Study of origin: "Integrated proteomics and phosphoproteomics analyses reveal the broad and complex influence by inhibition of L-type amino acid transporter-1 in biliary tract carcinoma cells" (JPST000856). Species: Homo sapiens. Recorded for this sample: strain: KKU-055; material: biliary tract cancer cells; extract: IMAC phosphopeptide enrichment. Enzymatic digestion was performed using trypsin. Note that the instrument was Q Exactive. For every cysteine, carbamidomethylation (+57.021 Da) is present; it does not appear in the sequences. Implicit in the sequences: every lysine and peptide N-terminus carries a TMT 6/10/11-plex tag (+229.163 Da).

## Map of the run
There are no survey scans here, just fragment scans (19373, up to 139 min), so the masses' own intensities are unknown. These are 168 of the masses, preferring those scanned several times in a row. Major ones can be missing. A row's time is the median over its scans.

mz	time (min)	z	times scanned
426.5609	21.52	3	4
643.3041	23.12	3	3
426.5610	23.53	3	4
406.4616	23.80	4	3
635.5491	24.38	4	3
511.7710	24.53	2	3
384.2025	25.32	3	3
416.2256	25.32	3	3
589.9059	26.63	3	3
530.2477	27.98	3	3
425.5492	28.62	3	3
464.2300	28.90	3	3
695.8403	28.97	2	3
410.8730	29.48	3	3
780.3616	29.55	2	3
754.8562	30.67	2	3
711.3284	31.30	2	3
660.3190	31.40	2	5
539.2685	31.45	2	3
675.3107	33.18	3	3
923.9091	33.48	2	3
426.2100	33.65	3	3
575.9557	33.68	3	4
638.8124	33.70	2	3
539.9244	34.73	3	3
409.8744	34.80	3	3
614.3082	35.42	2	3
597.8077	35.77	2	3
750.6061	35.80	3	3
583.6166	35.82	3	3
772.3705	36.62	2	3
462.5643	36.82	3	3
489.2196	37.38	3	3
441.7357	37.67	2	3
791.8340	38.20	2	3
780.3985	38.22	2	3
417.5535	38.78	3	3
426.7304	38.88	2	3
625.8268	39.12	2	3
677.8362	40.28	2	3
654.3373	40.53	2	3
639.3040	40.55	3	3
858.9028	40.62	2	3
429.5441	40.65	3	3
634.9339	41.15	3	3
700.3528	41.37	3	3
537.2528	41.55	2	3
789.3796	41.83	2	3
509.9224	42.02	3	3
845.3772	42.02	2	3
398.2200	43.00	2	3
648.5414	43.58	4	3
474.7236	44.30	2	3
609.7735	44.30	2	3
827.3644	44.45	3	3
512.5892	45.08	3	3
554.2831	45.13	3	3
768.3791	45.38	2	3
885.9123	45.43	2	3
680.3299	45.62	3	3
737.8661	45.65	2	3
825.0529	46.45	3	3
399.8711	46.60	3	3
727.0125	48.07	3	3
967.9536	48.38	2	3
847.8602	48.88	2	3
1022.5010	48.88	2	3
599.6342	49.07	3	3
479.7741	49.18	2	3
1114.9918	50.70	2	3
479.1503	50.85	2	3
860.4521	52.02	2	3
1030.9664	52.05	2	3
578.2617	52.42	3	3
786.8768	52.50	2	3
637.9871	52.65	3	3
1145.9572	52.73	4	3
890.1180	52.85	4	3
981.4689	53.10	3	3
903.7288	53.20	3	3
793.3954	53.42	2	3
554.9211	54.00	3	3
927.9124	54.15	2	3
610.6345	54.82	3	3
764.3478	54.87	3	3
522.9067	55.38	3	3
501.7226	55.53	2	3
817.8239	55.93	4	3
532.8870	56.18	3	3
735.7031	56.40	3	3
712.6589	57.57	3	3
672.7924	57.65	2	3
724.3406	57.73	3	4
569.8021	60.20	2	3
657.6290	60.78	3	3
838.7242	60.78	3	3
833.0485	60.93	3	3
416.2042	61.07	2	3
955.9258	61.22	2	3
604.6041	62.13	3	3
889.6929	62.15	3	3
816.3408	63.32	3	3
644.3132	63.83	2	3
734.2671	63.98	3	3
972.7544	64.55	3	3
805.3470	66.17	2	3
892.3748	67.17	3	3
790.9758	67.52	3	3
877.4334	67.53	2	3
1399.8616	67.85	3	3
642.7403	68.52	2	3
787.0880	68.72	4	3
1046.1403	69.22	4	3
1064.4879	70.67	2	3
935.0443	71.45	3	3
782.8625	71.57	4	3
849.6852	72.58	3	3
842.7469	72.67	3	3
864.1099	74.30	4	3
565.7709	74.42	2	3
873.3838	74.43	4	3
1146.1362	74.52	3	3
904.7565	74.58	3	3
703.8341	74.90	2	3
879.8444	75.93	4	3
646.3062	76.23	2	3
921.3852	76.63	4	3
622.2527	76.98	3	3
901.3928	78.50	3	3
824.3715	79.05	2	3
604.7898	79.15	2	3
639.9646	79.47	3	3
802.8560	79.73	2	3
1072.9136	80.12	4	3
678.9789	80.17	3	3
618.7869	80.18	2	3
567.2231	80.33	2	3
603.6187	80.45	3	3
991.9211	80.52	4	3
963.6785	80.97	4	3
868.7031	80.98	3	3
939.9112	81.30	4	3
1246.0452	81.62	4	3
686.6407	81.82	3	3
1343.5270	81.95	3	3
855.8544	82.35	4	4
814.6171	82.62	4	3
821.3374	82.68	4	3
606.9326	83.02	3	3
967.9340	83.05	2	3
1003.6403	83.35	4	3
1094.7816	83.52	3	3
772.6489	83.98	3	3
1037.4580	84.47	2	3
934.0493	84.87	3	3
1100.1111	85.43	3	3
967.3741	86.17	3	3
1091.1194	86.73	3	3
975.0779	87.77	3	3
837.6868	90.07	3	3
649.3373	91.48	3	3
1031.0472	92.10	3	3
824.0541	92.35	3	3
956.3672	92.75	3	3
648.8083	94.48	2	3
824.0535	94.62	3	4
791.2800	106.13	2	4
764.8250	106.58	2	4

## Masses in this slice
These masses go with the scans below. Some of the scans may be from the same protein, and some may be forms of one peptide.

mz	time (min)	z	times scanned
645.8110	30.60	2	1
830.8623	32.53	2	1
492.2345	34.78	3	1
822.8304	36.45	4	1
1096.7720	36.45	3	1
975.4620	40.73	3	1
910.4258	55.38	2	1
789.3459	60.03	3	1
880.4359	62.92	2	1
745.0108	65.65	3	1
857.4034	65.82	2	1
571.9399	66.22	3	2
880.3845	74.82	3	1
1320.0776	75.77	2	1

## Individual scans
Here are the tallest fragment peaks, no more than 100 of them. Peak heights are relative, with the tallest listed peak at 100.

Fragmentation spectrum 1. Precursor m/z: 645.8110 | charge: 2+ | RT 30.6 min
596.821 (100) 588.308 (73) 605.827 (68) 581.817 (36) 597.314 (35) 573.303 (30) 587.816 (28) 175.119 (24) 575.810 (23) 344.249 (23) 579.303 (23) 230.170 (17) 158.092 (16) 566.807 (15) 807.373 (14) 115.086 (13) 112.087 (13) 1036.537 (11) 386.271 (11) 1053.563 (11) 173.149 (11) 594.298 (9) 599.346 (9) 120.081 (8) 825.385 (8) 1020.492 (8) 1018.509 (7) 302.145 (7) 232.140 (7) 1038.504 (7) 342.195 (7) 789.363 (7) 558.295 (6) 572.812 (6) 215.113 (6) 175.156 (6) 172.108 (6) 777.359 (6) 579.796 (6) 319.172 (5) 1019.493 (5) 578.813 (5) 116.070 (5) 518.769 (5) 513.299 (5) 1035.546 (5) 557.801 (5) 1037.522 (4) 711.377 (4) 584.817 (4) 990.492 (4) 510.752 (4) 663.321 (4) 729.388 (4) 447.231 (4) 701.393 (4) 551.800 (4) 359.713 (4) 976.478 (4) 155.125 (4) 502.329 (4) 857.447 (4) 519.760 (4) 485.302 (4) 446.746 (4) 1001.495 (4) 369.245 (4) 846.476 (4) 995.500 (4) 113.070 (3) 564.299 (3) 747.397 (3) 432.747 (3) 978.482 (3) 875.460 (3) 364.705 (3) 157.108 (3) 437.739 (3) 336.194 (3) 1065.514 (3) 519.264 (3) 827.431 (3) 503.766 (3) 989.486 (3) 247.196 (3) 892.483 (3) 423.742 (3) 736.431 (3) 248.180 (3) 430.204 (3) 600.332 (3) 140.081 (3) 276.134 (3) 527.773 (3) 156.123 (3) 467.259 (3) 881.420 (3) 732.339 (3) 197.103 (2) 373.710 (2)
Annotated peaks:
y1 +R: 175.119
y2 +G: 232.140
y3 +S: 319.172
y4 +Q: 447.231
y5 +F: 594.298
b1 +R: 386.271
y1-H2O: 157.108
y1-NH3: 158.092
y2-NH3: 215.113
y3-NH3: 302.145
y4-NH3: 430.204
y6-H3PO4: 663.321
y8-H3PO4: 807.373
b3-NH3: 513.299
b4-H3PO4: 599.346
b5-H3PO4^2+: 373.710
b6-H3PO4^2+: 437.739
a3: 502.329
precursor-H3PO4^2+: 596.821
imm R-NH3: 112.087
imm F: 120.081
cleaved tag: 230.170
Proposed sequence: RGSS(ph)FQSGR
Confidence: confident

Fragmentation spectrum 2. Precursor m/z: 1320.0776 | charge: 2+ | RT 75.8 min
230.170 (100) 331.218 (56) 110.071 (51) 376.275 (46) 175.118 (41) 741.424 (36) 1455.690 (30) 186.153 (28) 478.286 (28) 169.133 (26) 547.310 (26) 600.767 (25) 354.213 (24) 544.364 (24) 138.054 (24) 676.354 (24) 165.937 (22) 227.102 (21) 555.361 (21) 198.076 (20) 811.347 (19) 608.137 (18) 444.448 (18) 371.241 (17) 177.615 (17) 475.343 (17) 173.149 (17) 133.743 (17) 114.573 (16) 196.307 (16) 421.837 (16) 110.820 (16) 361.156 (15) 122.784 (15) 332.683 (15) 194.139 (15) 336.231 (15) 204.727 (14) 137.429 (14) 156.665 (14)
Annotated peaks:
y1 +R: 175.118
y3 +PV: 371.241
y5 +AL: 555.361
y7 +GE: 741.424
y13: 1455.690
b1 +T: 331.218
b2 +F: 478.286
y3-NH3: 354.213
b3-H3PO4: 547.310
b4-H3PO4: 676.354
cleaved tag: 230.170
Proposed sequence: TFS(ph)ECSYPETEEEGEALPVR
Confidence: leaning
Alternatives: TFSECS(ph)YPETEEEGEALPVR [doubtful]
These differ only in where the modification sits.

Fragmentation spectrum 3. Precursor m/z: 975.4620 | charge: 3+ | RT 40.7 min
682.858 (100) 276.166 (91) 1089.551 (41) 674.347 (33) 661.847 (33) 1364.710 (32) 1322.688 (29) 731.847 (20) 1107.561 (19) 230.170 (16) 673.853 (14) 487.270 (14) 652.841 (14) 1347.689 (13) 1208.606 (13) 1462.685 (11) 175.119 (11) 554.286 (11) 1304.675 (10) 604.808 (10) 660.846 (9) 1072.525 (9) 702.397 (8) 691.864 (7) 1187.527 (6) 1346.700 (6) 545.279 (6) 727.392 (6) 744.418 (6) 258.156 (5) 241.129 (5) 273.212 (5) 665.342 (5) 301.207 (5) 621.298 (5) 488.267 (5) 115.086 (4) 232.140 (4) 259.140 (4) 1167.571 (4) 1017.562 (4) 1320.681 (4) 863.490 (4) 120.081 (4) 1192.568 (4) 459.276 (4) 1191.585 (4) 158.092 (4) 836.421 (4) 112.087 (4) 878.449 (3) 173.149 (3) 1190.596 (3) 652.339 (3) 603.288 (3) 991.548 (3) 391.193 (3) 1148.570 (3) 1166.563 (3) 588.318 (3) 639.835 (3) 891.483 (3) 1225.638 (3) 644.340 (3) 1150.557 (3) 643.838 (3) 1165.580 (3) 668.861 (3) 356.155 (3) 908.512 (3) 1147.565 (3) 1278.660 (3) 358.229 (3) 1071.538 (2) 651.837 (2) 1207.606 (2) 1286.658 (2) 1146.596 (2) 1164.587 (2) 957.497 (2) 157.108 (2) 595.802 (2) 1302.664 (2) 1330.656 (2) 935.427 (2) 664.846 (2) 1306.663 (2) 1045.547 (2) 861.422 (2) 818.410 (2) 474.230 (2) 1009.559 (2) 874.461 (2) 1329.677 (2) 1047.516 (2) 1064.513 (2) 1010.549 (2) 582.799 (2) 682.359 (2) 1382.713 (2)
Annotated peaks: -
Proposed sequence: no confident match

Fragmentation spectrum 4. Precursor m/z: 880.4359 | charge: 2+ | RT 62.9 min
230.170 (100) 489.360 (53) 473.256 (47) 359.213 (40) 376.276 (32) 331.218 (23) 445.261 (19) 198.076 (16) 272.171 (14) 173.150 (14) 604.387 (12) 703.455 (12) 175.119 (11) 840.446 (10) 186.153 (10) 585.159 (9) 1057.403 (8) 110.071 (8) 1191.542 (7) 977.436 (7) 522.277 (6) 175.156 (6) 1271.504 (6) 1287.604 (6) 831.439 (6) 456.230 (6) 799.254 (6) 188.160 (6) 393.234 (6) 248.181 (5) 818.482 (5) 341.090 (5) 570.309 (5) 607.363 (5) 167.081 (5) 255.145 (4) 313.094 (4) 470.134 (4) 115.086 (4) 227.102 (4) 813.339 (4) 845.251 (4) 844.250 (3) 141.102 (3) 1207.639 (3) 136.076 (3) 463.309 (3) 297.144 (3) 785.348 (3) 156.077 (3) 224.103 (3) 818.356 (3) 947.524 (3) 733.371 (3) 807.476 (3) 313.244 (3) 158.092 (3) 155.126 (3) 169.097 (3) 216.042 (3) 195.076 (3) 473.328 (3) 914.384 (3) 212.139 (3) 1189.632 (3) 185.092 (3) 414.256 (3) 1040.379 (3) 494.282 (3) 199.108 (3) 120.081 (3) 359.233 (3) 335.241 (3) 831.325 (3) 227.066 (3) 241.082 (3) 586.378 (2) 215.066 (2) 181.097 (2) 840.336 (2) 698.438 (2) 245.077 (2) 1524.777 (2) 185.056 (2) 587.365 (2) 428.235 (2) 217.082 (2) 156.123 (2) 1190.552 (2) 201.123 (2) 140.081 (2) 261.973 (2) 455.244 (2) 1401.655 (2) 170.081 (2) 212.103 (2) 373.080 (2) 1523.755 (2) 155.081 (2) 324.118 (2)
Annotated peaks:
y1 +K: 376.276
y2 +L: 489.360
y3 +D: 604.387
y4 +V: 703.455
y5 +D: 818.482
y6 +E: 947.524
y7 +Y(ph): 1190.552
y8 +P: 1287.604
y9 +N: 1401.655
b1 +E: 359.213
b2 +N: 473.256
b3 +P: 570.309
b4 +Y(ph): 813.339
b6 +ED: 1057.403
b8 +VD: 1271.504
y3-H2O: 586.378
y3-NH3: 587.365
b2-H2O: 455.244
b2-NH3: 456.230
b6-NH3: 1040.379
a1: 331.218
a2: 445.261
a4: 785.348
precursor-H3PO4^2+: 831.439
int(NP): 212.103
int(ED-CO): 217.082
int(ED-H2O): 227.066
int(ED): 245.077
int(PY(ph)-CO): 313.094
int(PY(ph)): 341.090
int(Y(ph)E): 373.080
int(PY(ph)E): 470.134
int(PY(ph)ED): 585.159
int(PY(ph)EDVD): 799.254
imm Y: 136.076
imm Y(ph): 216.042
cleaved tag: 230.170
Proposed sequence: ENPY(ph)EDVDLK
Confidence: confident

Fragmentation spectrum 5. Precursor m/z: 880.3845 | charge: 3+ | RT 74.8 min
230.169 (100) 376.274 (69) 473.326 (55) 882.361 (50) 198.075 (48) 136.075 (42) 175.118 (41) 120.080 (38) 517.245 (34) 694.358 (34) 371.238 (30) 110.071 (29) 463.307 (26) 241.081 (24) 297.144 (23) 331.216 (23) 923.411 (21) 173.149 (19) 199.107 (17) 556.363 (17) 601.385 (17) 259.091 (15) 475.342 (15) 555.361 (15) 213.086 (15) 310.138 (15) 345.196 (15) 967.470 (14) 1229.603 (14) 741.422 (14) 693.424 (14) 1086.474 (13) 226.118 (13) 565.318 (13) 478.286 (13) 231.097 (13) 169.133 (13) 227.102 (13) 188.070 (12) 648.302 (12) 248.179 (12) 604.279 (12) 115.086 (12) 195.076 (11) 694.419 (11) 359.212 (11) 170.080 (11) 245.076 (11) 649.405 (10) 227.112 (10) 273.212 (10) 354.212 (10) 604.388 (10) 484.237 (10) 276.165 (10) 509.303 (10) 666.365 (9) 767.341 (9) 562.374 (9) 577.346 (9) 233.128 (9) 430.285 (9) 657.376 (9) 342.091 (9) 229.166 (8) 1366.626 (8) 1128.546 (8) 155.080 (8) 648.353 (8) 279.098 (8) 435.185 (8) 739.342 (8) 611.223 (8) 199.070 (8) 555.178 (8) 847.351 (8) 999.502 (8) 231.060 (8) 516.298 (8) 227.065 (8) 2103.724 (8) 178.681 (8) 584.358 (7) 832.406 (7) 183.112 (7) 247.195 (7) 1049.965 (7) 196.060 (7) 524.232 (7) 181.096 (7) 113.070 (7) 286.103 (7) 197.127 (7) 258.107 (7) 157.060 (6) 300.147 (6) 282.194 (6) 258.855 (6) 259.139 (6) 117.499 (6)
Annotated peaks:
y1 +R: 175.118
y3 +PV: 371.238
y5 +AL: 555.361
y7 +GE: 741.422
y9 +EE: 999.502
y10 +E: 1128.546
y11 +T: 1229.603
b1 +T: 331.216
b2 +F: 478.286
b3 +S: 565.318
b4 +E: 694.358
y3-NH3: 354.212
b6-H3PO4: 923.411
b7-H3PO4: 1086.474
a4: 666.365
int(GEA): 258.107
imm F: 120.080
imm Y: 136.075
cleaved tag: 230.169
Proposed sequence: TFSECS(ph)YPETEEEGEALPVR
Confidence: fairly confident

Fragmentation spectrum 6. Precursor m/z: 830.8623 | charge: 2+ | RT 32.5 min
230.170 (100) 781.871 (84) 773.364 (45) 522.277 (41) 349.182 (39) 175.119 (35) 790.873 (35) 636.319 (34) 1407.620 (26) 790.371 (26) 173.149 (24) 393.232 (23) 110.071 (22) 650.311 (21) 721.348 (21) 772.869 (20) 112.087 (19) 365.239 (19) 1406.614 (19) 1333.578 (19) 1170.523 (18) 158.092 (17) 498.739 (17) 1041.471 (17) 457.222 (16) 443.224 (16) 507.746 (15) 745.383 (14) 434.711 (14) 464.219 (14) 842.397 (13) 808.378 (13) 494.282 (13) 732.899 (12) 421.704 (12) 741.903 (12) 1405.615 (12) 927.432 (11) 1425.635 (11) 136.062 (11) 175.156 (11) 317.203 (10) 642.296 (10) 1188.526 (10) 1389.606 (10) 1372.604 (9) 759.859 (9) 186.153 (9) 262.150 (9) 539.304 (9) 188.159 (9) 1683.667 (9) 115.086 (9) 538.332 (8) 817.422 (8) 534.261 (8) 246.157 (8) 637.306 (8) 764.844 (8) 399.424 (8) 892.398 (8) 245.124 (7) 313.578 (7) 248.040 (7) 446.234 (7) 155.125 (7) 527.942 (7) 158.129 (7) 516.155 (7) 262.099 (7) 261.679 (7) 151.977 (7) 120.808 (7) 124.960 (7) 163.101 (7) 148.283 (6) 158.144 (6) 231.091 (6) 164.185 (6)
Annotated peaks:
y1 +R: 175.119
y2 +S: 262.150
y3 +S: 349.182
y6 +TAE: 650.311
y7 +A: 721.348
b1 +Y: 393.232
b2 +E: 522.277
b3 +N: 636.319
y1-NH3: 158.092
y2-NH3: 245.124
y8-H3PO4: 790.371
y9-H3PO4: 927.432
y9-H3PO4^2+: 464.219
y10-H3PO4: 1041.471
y11-H3PO4: 1170.523
b5-H3PO4: 842.397
b6-H3PO4^2+: 457.222
b7-H3PO4^2+: 507.746
a1: 365.239
a2: 494.282
precursor-H3PO4^2+: 781.871
imm H: 110.071
imm R-NH3: 112.087
cleaved tag: 230.170
Proposed sequence: YENHS(ph)ATAESSR
Confidence: confident

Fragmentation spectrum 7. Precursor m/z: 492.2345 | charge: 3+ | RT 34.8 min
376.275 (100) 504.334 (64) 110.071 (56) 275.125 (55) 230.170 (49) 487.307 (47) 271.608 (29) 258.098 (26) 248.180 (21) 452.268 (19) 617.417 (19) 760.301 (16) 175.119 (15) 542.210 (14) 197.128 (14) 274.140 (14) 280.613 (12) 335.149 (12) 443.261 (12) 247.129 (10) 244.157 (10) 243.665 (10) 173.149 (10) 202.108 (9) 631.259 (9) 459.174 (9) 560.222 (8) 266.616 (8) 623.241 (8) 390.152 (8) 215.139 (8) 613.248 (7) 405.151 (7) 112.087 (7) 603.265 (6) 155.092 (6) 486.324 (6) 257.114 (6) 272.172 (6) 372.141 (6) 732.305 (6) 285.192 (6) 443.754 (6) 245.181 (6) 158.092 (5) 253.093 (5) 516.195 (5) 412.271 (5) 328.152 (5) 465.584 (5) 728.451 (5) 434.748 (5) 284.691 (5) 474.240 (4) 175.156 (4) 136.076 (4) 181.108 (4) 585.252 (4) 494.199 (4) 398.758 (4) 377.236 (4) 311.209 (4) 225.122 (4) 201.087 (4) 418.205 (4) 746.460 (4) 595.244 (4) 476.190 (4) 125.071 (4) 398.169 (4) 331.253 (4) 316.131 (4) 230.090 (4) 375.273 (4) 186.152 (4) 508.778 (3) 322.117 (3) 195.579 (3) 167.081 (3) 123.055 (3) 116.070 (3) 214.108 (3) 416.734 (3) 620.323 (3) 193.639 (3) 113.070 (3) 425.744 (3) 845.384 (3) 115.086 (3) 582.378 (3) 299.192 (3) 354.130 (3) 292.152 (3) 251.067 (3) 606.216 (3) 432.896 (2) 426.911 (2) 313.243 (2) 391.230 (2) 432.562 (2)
Annotated peaks: -
Proposed sequence: not identified

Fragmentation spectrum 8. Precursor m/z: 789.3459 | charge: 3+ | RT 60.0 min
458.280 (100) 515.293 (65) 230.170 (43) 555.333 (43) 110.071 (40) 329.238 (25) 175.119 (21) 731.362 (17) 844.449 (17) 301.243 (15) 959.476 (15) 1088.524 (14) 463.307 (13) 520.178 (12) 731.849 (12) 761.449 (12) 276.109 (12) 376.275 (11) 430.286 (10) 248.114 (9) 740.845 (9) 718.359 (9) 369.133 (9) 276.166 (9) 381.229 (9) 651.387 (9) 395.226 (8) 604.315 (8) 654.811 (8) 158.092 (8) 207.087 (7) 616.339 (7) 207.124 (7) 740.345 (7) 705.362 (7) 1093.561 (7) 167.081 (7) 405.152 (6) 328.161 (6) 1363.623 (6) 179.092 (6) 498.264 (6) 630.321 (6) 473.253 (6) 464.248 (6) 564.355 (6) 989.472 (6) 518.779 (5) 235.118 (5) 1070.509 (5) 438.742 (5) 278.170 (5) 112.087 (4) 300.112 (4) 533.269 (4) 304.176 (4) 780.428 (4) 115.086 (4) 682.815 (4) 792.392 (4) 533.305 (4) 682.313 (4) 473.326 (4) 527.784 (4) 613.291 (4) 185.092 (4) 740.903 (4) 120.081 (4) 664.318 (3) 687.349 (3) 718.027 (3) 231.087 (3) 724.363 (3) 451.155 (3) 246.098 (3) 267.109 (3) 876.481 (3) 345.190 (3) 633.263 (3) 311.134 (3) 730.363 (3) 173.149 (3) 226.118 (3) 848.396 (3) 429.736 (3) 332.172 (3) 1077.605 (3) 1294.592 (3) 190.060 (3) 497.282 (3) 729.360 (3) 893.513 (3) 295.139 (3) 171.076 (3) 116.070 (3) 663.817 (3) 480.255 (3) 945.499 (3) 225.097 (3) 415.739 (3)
Annotated peaks:
y1 +R: 175.119
y2 +T: 276.166
b1 +V: 329.238
b2 +E: 458.280
b3 +P: 555.333
b5^2+ +PH: 395.226
b6 +S: 876.481
b6^2+: 438.742
y1-NH3: 158.092
y3-H3PO4: 345.190
y5-H3PO4: 515.293
y6-H3PO4: 630.321
y7-H3PO4: 731.362
y8-H3PO4: 844.449
y9-H3PO4: 959.476
y10-H3PO4: 1088.524
y11-H3PO4^2+: 613.291
b6-H2O^2+: 429.736
b7-H3PO4: 945.499
b7-H3PO4^2+: 473.253
b10-H3PO4^2+: 663.817
a1: 301.243
a2: 430.286
int(HS-H2O): 207.087
int(PH-CO): 207.124
int(HS): 225.097
int(PH): 235.118
int(HE): 267.109
int(PPH): 332.172
imm H: 110.071
imm R-NH3: 112.087
cleaved tag: 230.170
b10-H3PO4^2+ isotope: 664.318
Proposed sequence: VEPPHSS(ph)HEDLTDGLS(ph)TR
Confidence: leaning
Alternatives: VEPPHS(ph)SHEDLTDGLS(ph)TR [doubtful]; VEPPHSS(ph)HEDLTDGLST(ph)R [doubtful]
These differ only in where the modification sits.

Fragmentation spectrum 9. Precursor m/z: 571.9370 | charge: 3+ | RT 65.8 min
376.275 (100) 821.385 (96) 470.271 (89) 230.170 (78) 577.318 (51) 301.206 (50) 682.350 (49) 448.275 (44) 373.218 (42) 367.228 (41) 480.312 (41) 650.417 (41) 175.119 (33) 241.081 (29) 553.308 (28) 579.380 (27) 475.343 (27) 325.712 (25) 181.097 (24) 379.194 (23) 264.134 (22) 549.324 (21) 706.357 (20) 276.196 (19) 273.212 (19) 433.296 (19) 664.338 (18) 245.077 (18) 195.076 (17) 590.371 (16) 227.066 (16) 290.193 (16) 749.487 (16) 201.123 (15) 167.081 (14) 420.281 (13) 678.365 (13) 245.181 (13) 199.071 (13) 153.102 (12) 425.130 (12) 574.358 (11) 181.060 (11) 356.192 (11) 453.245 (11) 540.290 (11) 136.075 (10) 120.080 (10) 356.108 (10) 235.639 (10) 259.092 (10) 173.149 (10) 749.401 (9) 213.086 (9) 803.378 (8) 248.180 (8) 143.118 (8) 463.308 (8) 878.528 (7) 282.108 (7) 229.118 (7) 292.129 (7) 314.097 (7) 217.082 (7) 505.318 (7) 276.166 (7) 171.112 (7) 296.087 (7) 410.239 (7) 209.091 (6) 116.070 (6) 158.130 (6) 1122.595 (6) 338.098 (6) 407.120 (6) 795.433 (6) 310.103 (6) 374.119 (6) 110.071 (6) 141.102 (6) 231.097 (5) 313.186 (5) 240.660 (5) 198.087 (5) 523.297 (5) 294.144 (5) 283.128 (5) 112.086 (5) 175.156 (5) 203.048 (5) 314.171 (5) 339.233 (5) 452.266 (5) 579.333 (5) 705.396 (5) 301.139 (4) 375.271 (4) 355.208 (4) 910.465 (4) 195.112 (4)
Annotated peaks:
y1 +R: 175.119
y2 +T: 276.166
y3 +P: 373.218
y4 +P: 470.271
y4^2+: 235.639
b1 +A: 301.206
b2 +F: 448.275
b3 +E: 577.318
b4 +E: 706.357
b5 +D: 821.385
y3-H2O: 355.208
y3-NH3: 356.192
y4-NH3: 453.245
y5-H3PO4: 553.308
y6-H3PO4: 682.350
y7-H3PO4: 795.433
y8-H3PO4: 910.465
b5-H2O: 803.378
a1: 273.212
a2: 420.281
a3: 549.324
a4: 678.365
int(EED-H2O): 356.108
int(EED): 374.119
imm R-NH3: 112.086
imm F: 120.080
cleaved tag: 230.170
Proposed sequence: AFEEDIET(ph)PPTR
Confidence: confident

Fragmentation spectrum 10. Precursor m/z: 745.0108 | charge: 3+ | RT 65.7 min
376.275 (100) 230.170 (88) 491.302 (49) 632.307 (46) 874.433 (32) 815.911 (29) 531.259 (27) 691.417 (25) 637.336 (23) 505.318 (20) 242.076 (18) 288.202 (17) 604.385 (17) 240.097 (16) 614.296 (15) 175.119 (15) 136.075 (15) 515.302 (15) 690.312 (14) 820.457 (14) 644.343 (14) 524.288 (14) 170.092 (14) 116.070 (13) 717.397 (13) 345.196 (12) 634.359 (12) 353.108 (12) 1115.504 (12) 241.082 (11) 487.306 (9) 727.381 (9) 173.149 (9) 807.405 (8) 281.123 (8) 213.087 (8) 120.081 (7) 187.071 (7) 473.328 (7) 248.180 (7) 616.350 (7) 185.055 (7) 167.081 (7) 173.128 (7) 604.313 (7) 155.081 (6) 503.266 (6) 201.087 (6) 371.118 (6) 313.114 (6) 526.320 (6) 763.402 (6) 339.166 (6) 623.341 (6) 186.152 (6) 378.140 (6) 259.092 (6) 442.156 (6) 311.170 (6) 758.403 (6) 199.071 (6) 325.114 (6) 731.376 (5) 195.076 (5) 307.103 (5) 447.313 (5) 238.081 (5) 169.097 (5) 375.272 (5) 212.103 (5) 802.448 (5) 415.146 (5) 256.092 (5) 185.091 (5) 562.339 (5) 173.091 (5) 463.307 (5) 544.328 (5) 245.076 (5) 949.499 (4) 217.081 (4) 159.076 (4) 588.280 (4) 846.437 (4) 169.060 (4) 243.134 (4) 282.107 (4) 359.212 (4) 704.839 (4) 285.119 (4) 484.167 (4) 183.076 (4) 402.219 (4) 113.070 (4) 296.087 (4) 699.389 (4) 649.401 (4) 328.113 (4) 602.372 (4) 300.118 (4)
Annotated peaks:
y1 +K: 376.275
y2 +D: 491.302
y3 +L: 604.385
y4 +S: 691.417
y5 +E: 820.457
y6 +E: 949.499
b1 +D: 345.196
b2 +G: 402.219
b3 +E: 531.259
b4 +T: 632.307
b6 +LE: 874.433
y5-H2O: 802.448
b4-H2O: 614.296
b5-H2O: 727.381
b9-H3PO4: 1115.504
a3: 503.266
a4: 604.313
a6: 846.437
cleaved tag: 230.170
Proposed sequence: DGETLEGS(ph)DAEESLDK
Confidence: confident

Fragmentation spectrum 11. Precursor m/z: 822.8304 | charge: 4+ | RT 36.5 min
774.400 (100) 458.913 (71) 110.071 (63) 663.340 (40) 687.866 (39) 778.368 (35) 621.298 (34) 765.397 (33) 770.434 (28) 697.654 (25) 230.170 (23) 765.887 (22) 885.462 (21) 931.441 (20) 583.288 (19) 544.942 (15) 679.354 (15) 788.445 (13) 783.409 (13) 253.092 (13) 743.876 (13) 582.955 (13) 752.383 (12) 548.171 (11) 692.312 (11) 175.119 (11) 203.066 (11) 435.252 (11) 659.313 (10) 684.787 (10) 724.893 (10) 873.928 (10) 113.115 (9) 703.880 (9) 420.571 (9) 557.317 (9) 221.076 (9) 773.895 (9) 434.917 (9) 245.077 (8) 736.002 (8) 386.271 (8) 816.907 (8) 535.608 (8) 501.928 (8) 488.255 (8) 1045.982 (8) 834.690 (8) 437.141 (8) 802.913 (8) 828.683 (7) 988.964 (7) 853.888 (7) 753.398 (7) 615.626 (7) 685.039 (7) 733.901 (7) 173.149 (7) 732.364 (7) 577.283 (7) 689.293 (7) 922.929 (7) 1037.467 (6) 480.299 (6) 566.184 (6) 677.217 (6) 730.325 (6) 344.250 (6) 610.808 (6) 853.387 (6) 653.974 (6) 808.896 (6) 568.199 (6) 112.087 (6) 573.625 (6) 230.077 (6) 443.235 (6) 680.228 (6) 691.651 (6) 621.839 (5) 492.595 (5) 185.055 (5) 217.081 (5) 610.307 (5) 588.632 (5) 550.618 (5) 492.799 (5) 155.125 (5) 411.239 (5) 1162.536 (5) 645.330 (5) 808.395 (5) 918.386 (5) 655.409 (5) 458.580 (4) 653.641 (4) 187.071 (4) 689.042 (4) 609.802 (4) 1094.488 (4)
Annotated peaks:
y2 +DS: 221.076
b2 +EE: 488.255
b6^3+: 420.571
b7^2+ +D: 687.866
b7^3+: 458.913
b8^2+ +E: 752.383
b8^3+: 501.928
b9^2+ +E: 816.907
b9^3+: 544.942
b10^2+ +N: 873.928
b10^3+: 582.955
b11^2+ +D: 931.441
b11^3+: 621.298
b12^3+ +N: 659.313
b13^2+ +D: 1045.982
b13^3+: 697.654
b18^3+: 918.386
y2-H2O: 203.066
b4-NH3^2+: 492.799
b5-NH3^2+: 557.317
b6-NH3^2+: 621.839
b7-NH3^2+: 679.354
b8-NH3^2+: 743.876
b9-NH3^2+: 808.395
b11-NH3^2+: 922.929
b13-NH3^2+: 1037.467
b14-NH3^2+: 1094.488
imm H: 110.071
imm R-NH3: 112.087
cleaved tag: 230.170
b10^3+ isotope: 583.288
b9-NH3^2+ isotope: 808.896
Proposed sequence: EEKREEDEENDNDNES(ph)DHDEADS
Confidence: fairly confident

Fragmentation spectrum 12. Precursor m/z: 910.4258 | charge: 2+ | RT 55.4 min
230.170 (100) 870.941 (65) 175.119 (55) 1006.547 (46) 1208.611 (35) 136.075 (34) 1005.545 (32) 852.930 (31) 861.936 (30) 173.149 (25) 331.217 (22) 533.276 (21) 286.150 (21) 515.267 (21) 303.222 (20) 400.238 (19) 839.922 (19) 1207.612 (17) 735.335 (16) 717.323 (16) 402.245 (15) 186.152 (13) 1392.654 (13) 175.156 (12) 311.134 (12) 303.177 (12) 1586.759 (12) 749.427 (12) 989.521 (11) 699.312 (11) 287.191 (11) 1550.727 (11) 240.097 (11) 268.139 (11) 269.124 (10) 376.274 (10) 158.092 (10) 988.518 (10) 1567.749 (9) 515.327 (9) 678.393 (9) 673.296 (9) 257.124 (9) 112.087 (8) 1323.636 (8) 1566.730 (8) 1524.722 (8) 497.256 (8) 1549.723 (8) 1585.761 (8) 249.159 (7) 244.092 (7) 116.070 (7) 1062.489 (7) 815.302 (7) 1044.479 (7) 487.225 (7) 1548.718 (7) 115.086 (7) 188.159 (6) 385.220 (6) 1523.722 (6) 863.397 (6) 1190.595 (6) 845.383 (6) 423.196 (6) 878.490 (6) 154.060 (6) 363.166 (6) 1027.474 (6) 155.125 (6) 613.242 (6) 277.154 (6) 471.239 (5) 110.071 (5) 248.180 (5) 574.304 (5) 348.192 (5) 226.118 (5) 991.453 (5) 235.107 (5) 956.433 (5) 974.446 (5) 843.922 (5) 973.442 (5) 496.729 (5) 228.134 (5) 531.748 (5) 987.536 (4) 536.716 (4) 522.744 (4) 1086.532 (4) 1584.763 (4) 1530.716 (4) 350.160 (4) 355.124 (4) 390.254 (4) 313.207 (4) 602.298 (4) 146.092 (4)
Annotated peaks:
y1 +R: 175.119
y2 +Q: 303.177
y3 +V: 402.245
y4 +L: 515.327
y5 +Y: 678.393
y6 +A: 749.427
y8 +QQ: 1005.545
y10 +SD: 1207.612
b1 +T: 331.217
b3 +S(ph)D: 613.242
b5 +SD: 815.302
y1-NH3: 158.092
y2-NH3: 286.150
y3-NH3: 385.220
y8-NH3: 988.518
b2-H3PO4: 400.238
b3-H3PO4: 515.267
b4-H3PO4: 602.298
b5-H3PO4: 717.323
b6-H3PO4: 845.383
b7-H3PO4: 973.442
b8-H3PO4: 1044.479
a1: 303.222
int(AYL): 348.192
int(QAY): 363.166
imm R-NH3: 112.087
imm Y: 136.075
cleaved tag: 230.170
b7-H3PO4 isotope: 974.446
y8-NH3 isotope: 989.521
Proposed sequence: TS(ph)DSDQQAYLVQR
Confidence: fairly confident

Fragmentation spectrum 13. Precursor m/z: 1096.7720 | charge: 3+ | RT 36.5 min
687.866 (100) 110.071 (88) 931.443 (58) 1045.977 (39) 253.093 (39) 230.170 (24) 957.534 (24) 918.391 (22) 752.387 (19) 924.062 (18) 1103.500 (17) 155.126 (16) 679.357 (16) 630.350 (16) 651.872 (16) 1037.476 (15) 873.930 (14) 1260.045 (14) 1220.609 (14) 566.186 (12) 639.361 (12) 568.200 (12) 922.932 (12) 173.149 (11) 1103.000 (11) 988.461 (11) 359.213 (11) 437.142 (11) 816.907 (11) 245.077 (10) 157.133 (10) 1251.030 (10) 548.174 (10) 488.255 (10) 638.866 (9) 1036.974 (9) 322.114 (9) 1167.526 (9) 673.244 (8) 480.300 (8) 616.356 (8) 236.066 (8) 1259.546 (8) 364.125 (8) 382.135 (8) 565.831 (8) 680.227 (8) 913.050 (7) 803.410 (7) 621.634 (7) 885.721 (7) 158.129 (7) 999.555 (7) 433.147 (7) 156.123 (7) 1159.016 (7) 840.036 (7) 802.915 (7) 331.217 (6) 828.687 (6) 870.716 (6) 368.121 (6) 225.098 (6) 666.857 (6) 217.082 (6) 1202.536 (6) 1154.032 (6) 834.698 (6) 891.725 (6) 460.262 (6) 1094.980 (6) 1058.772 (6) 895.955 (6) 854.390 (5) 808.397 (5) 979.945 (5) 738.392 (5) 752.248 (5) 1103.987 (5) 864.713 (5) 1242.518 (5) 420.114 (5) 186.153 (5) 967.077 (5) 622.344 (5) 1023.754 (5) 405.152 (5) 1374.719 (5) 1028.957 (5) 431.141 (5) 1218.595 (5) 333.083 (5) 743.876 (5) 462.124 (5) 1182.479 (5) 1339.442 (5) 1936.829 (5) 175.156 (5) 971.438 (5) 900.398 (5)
The same neutral mass as scan 11, in a different charge state and at about the same time. Recurring here: scan 11's b2, b7^2+, b8^2+, b9^2+, b10^2+, b11^2+ and b13^2+.
Annotated peaks:
y6: 673.244
b1 +E: 359.213
b2 +E: 488.255
b5^2+ +KRE: 565.831
b6^2+ +E: 630.350
b7 +D: 1374.719
b7^2+: 687.866
b8^2+ +E: 752.387
b9^2+ +E: 816.907
b10^2+ +N: 873.930
b11^2+ +D: 931.443
b12^2+ +N: 988.461
b13^2+ +D: 1045.977
b14^2+ +N: 1103.000
b15^2+ +E: 1167.526
b16^2+ +S(ph): 1251.030
b7-NH3^2+: 679.357
b8-NH3^2+: 743.876
b9-NH3^2+: 808.397
b11-NH3^2+: 922.932
b12-NH3^2+: 979.945
b13-H2O^2+: 1036.974
b15-NH3^2+: 1159.016
b17-H3PO4^2+: 1259.546
a1: 331.217
a2: 460.262
int(ED-CO): 217.082
int(DH-CO): 225.098
int(ED): 245.077
int(DH): 253.093
int(HDE-H2O): 364.125
int(DHD): 368.121
int(HDE): 382.135
int(DEAD): 431.141
imm H: 110.071
cleaved tag: 230.170
b13-H2O^2+ isotope: 1037.476
b14^2+ isotope: 1103.500
b17-H3PO4^2+ isotope: 1260.045
Proposed sequence: EEKREEDEENDNDNES(ph)DHDEADS
Confidence: confident

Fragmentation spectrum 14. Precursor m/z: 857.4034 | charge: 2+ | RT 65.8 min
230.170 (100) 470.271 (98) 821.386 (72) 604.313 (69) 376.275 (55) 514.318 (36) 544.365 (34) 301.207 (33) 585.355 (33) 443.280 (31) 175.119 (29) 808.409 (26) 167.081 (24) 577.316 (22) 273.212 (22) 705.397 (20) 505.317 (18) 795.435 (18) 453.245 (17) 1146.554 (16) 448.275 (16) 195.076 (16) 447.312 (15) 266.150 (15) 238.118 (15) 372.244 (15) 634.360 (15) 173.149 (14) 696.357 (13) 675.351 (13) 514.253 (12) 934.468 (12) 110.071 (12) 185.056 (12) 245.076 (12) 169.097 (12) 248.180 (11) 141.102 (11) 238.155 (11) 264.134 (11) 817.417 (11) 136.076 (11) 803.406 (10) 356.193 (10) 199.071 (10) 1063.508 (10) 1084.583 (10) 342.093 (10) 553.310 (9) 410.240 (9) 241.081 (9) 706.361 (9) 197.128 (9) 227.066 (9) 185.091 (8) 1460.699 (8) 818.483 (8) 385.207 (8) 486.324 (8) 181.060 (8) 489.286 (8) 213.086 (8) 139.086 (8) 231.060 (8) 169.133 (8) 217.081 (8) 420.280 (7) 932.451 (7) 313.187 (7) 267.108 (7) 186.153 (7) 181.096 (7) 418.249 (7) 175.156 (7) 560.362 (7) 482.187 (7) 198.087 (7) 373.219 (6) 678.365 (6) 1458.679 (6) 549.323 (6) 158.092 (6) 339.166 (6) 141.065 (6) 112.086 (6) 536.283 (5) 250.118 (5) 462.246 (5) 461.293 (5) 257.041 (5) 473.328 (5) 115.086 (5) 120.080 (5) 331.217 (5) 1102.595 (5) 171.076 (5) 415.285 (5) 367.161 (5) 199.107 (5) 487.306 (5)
Same neutral mass as scan 9, at another charge and at about the same time. Shared peaks include scan 9's b1, b2, b3, b4, b5, y1, y3 and y4.
Annotated peaks:
y1 +R: 175.119
y3 +PT: 373.219
y4 +P: 470.271
b1 +A: 301.207
b2 +F: 448.275
b3 +E: 577.316
b4 +E: 706.361
b5 +D: 821.386
b6 +I: 934.468
b7 +E: 1063.508
y1-NH3: 158.092
y3-NH3: 356.193
y4-NH3: 453.245
y5-H3PO4: 553.310
y7-H3PO4: 795.435
b8-H3PO4: 1146.554
a1: 273.212
a2: 420.280
a3: 549.323
a4: 678.365
precursor-H3PO4^2+: 808.409
imm R-NH3: 112.086
imm F: 120.080
cleaved tag: 230.170
Proposed sequence: AFEEDIET(ph)PPTR
Confidence: confident

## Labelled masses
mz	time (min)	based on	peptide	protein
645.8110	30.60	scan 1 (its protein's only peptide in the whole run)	RGSS(ph)FQSGR	EXOC2 (rests on one peptide)
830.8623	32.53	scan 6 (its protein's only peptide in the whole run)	YENHS(ph)ATAESSR	PTPRK (rests on one peptide)
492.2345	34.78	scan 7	unknown	-
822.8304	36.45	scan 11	EEKREEDEENDNDNES(ph)DHDEADS	CHRAC1
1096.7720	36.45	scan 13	EEKREEDEENDNDNES(ph)DHDEADS	CHRAC1
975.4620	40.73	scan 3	unknown	-
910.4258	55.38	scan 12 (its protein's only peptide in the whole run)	TS(ph)DSDQQAYLVQR	OPTN (rests on one peptide)
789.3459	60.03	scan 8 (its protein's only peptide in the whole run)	VEPPHSS(ph)HEDLTDGLS(ph)TR (site uncertain)	TMEM94 (rests on one peptide)
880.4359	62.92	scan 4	ENPY(ph)EDVDLK	DENND2B
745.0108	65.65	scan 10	DGETLEGS(ph)DAEESLDK	CHD7
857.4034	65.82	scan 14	AFEEDIET(ph)PPTR	CHD7
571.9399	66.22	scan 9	AFEEDIET(ph)PPTR	CHD7
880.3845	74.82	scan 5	TFSECS(ph)YPETEEEGEALPVR	DENND2B
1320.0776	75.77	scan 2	TFS(ph)ECSYPETEEEGEALPVR (site uncertain)	DENND2B

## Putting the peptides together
- Scans 2, 4 and 5: 2 peptides of DENN domain-containing protein 2B (DENND2B, P78524). These scans cover residues 231-250 and 498-507 of its 1137 residues.
- Scans 9, 10 and 14: 2 peptides of Chromodomain-helicase-DNA-binding protein 7 (CHD7, Q9P2D1). These scans cover residues 2544-2555 and 2949-2964 of its 2997 residues.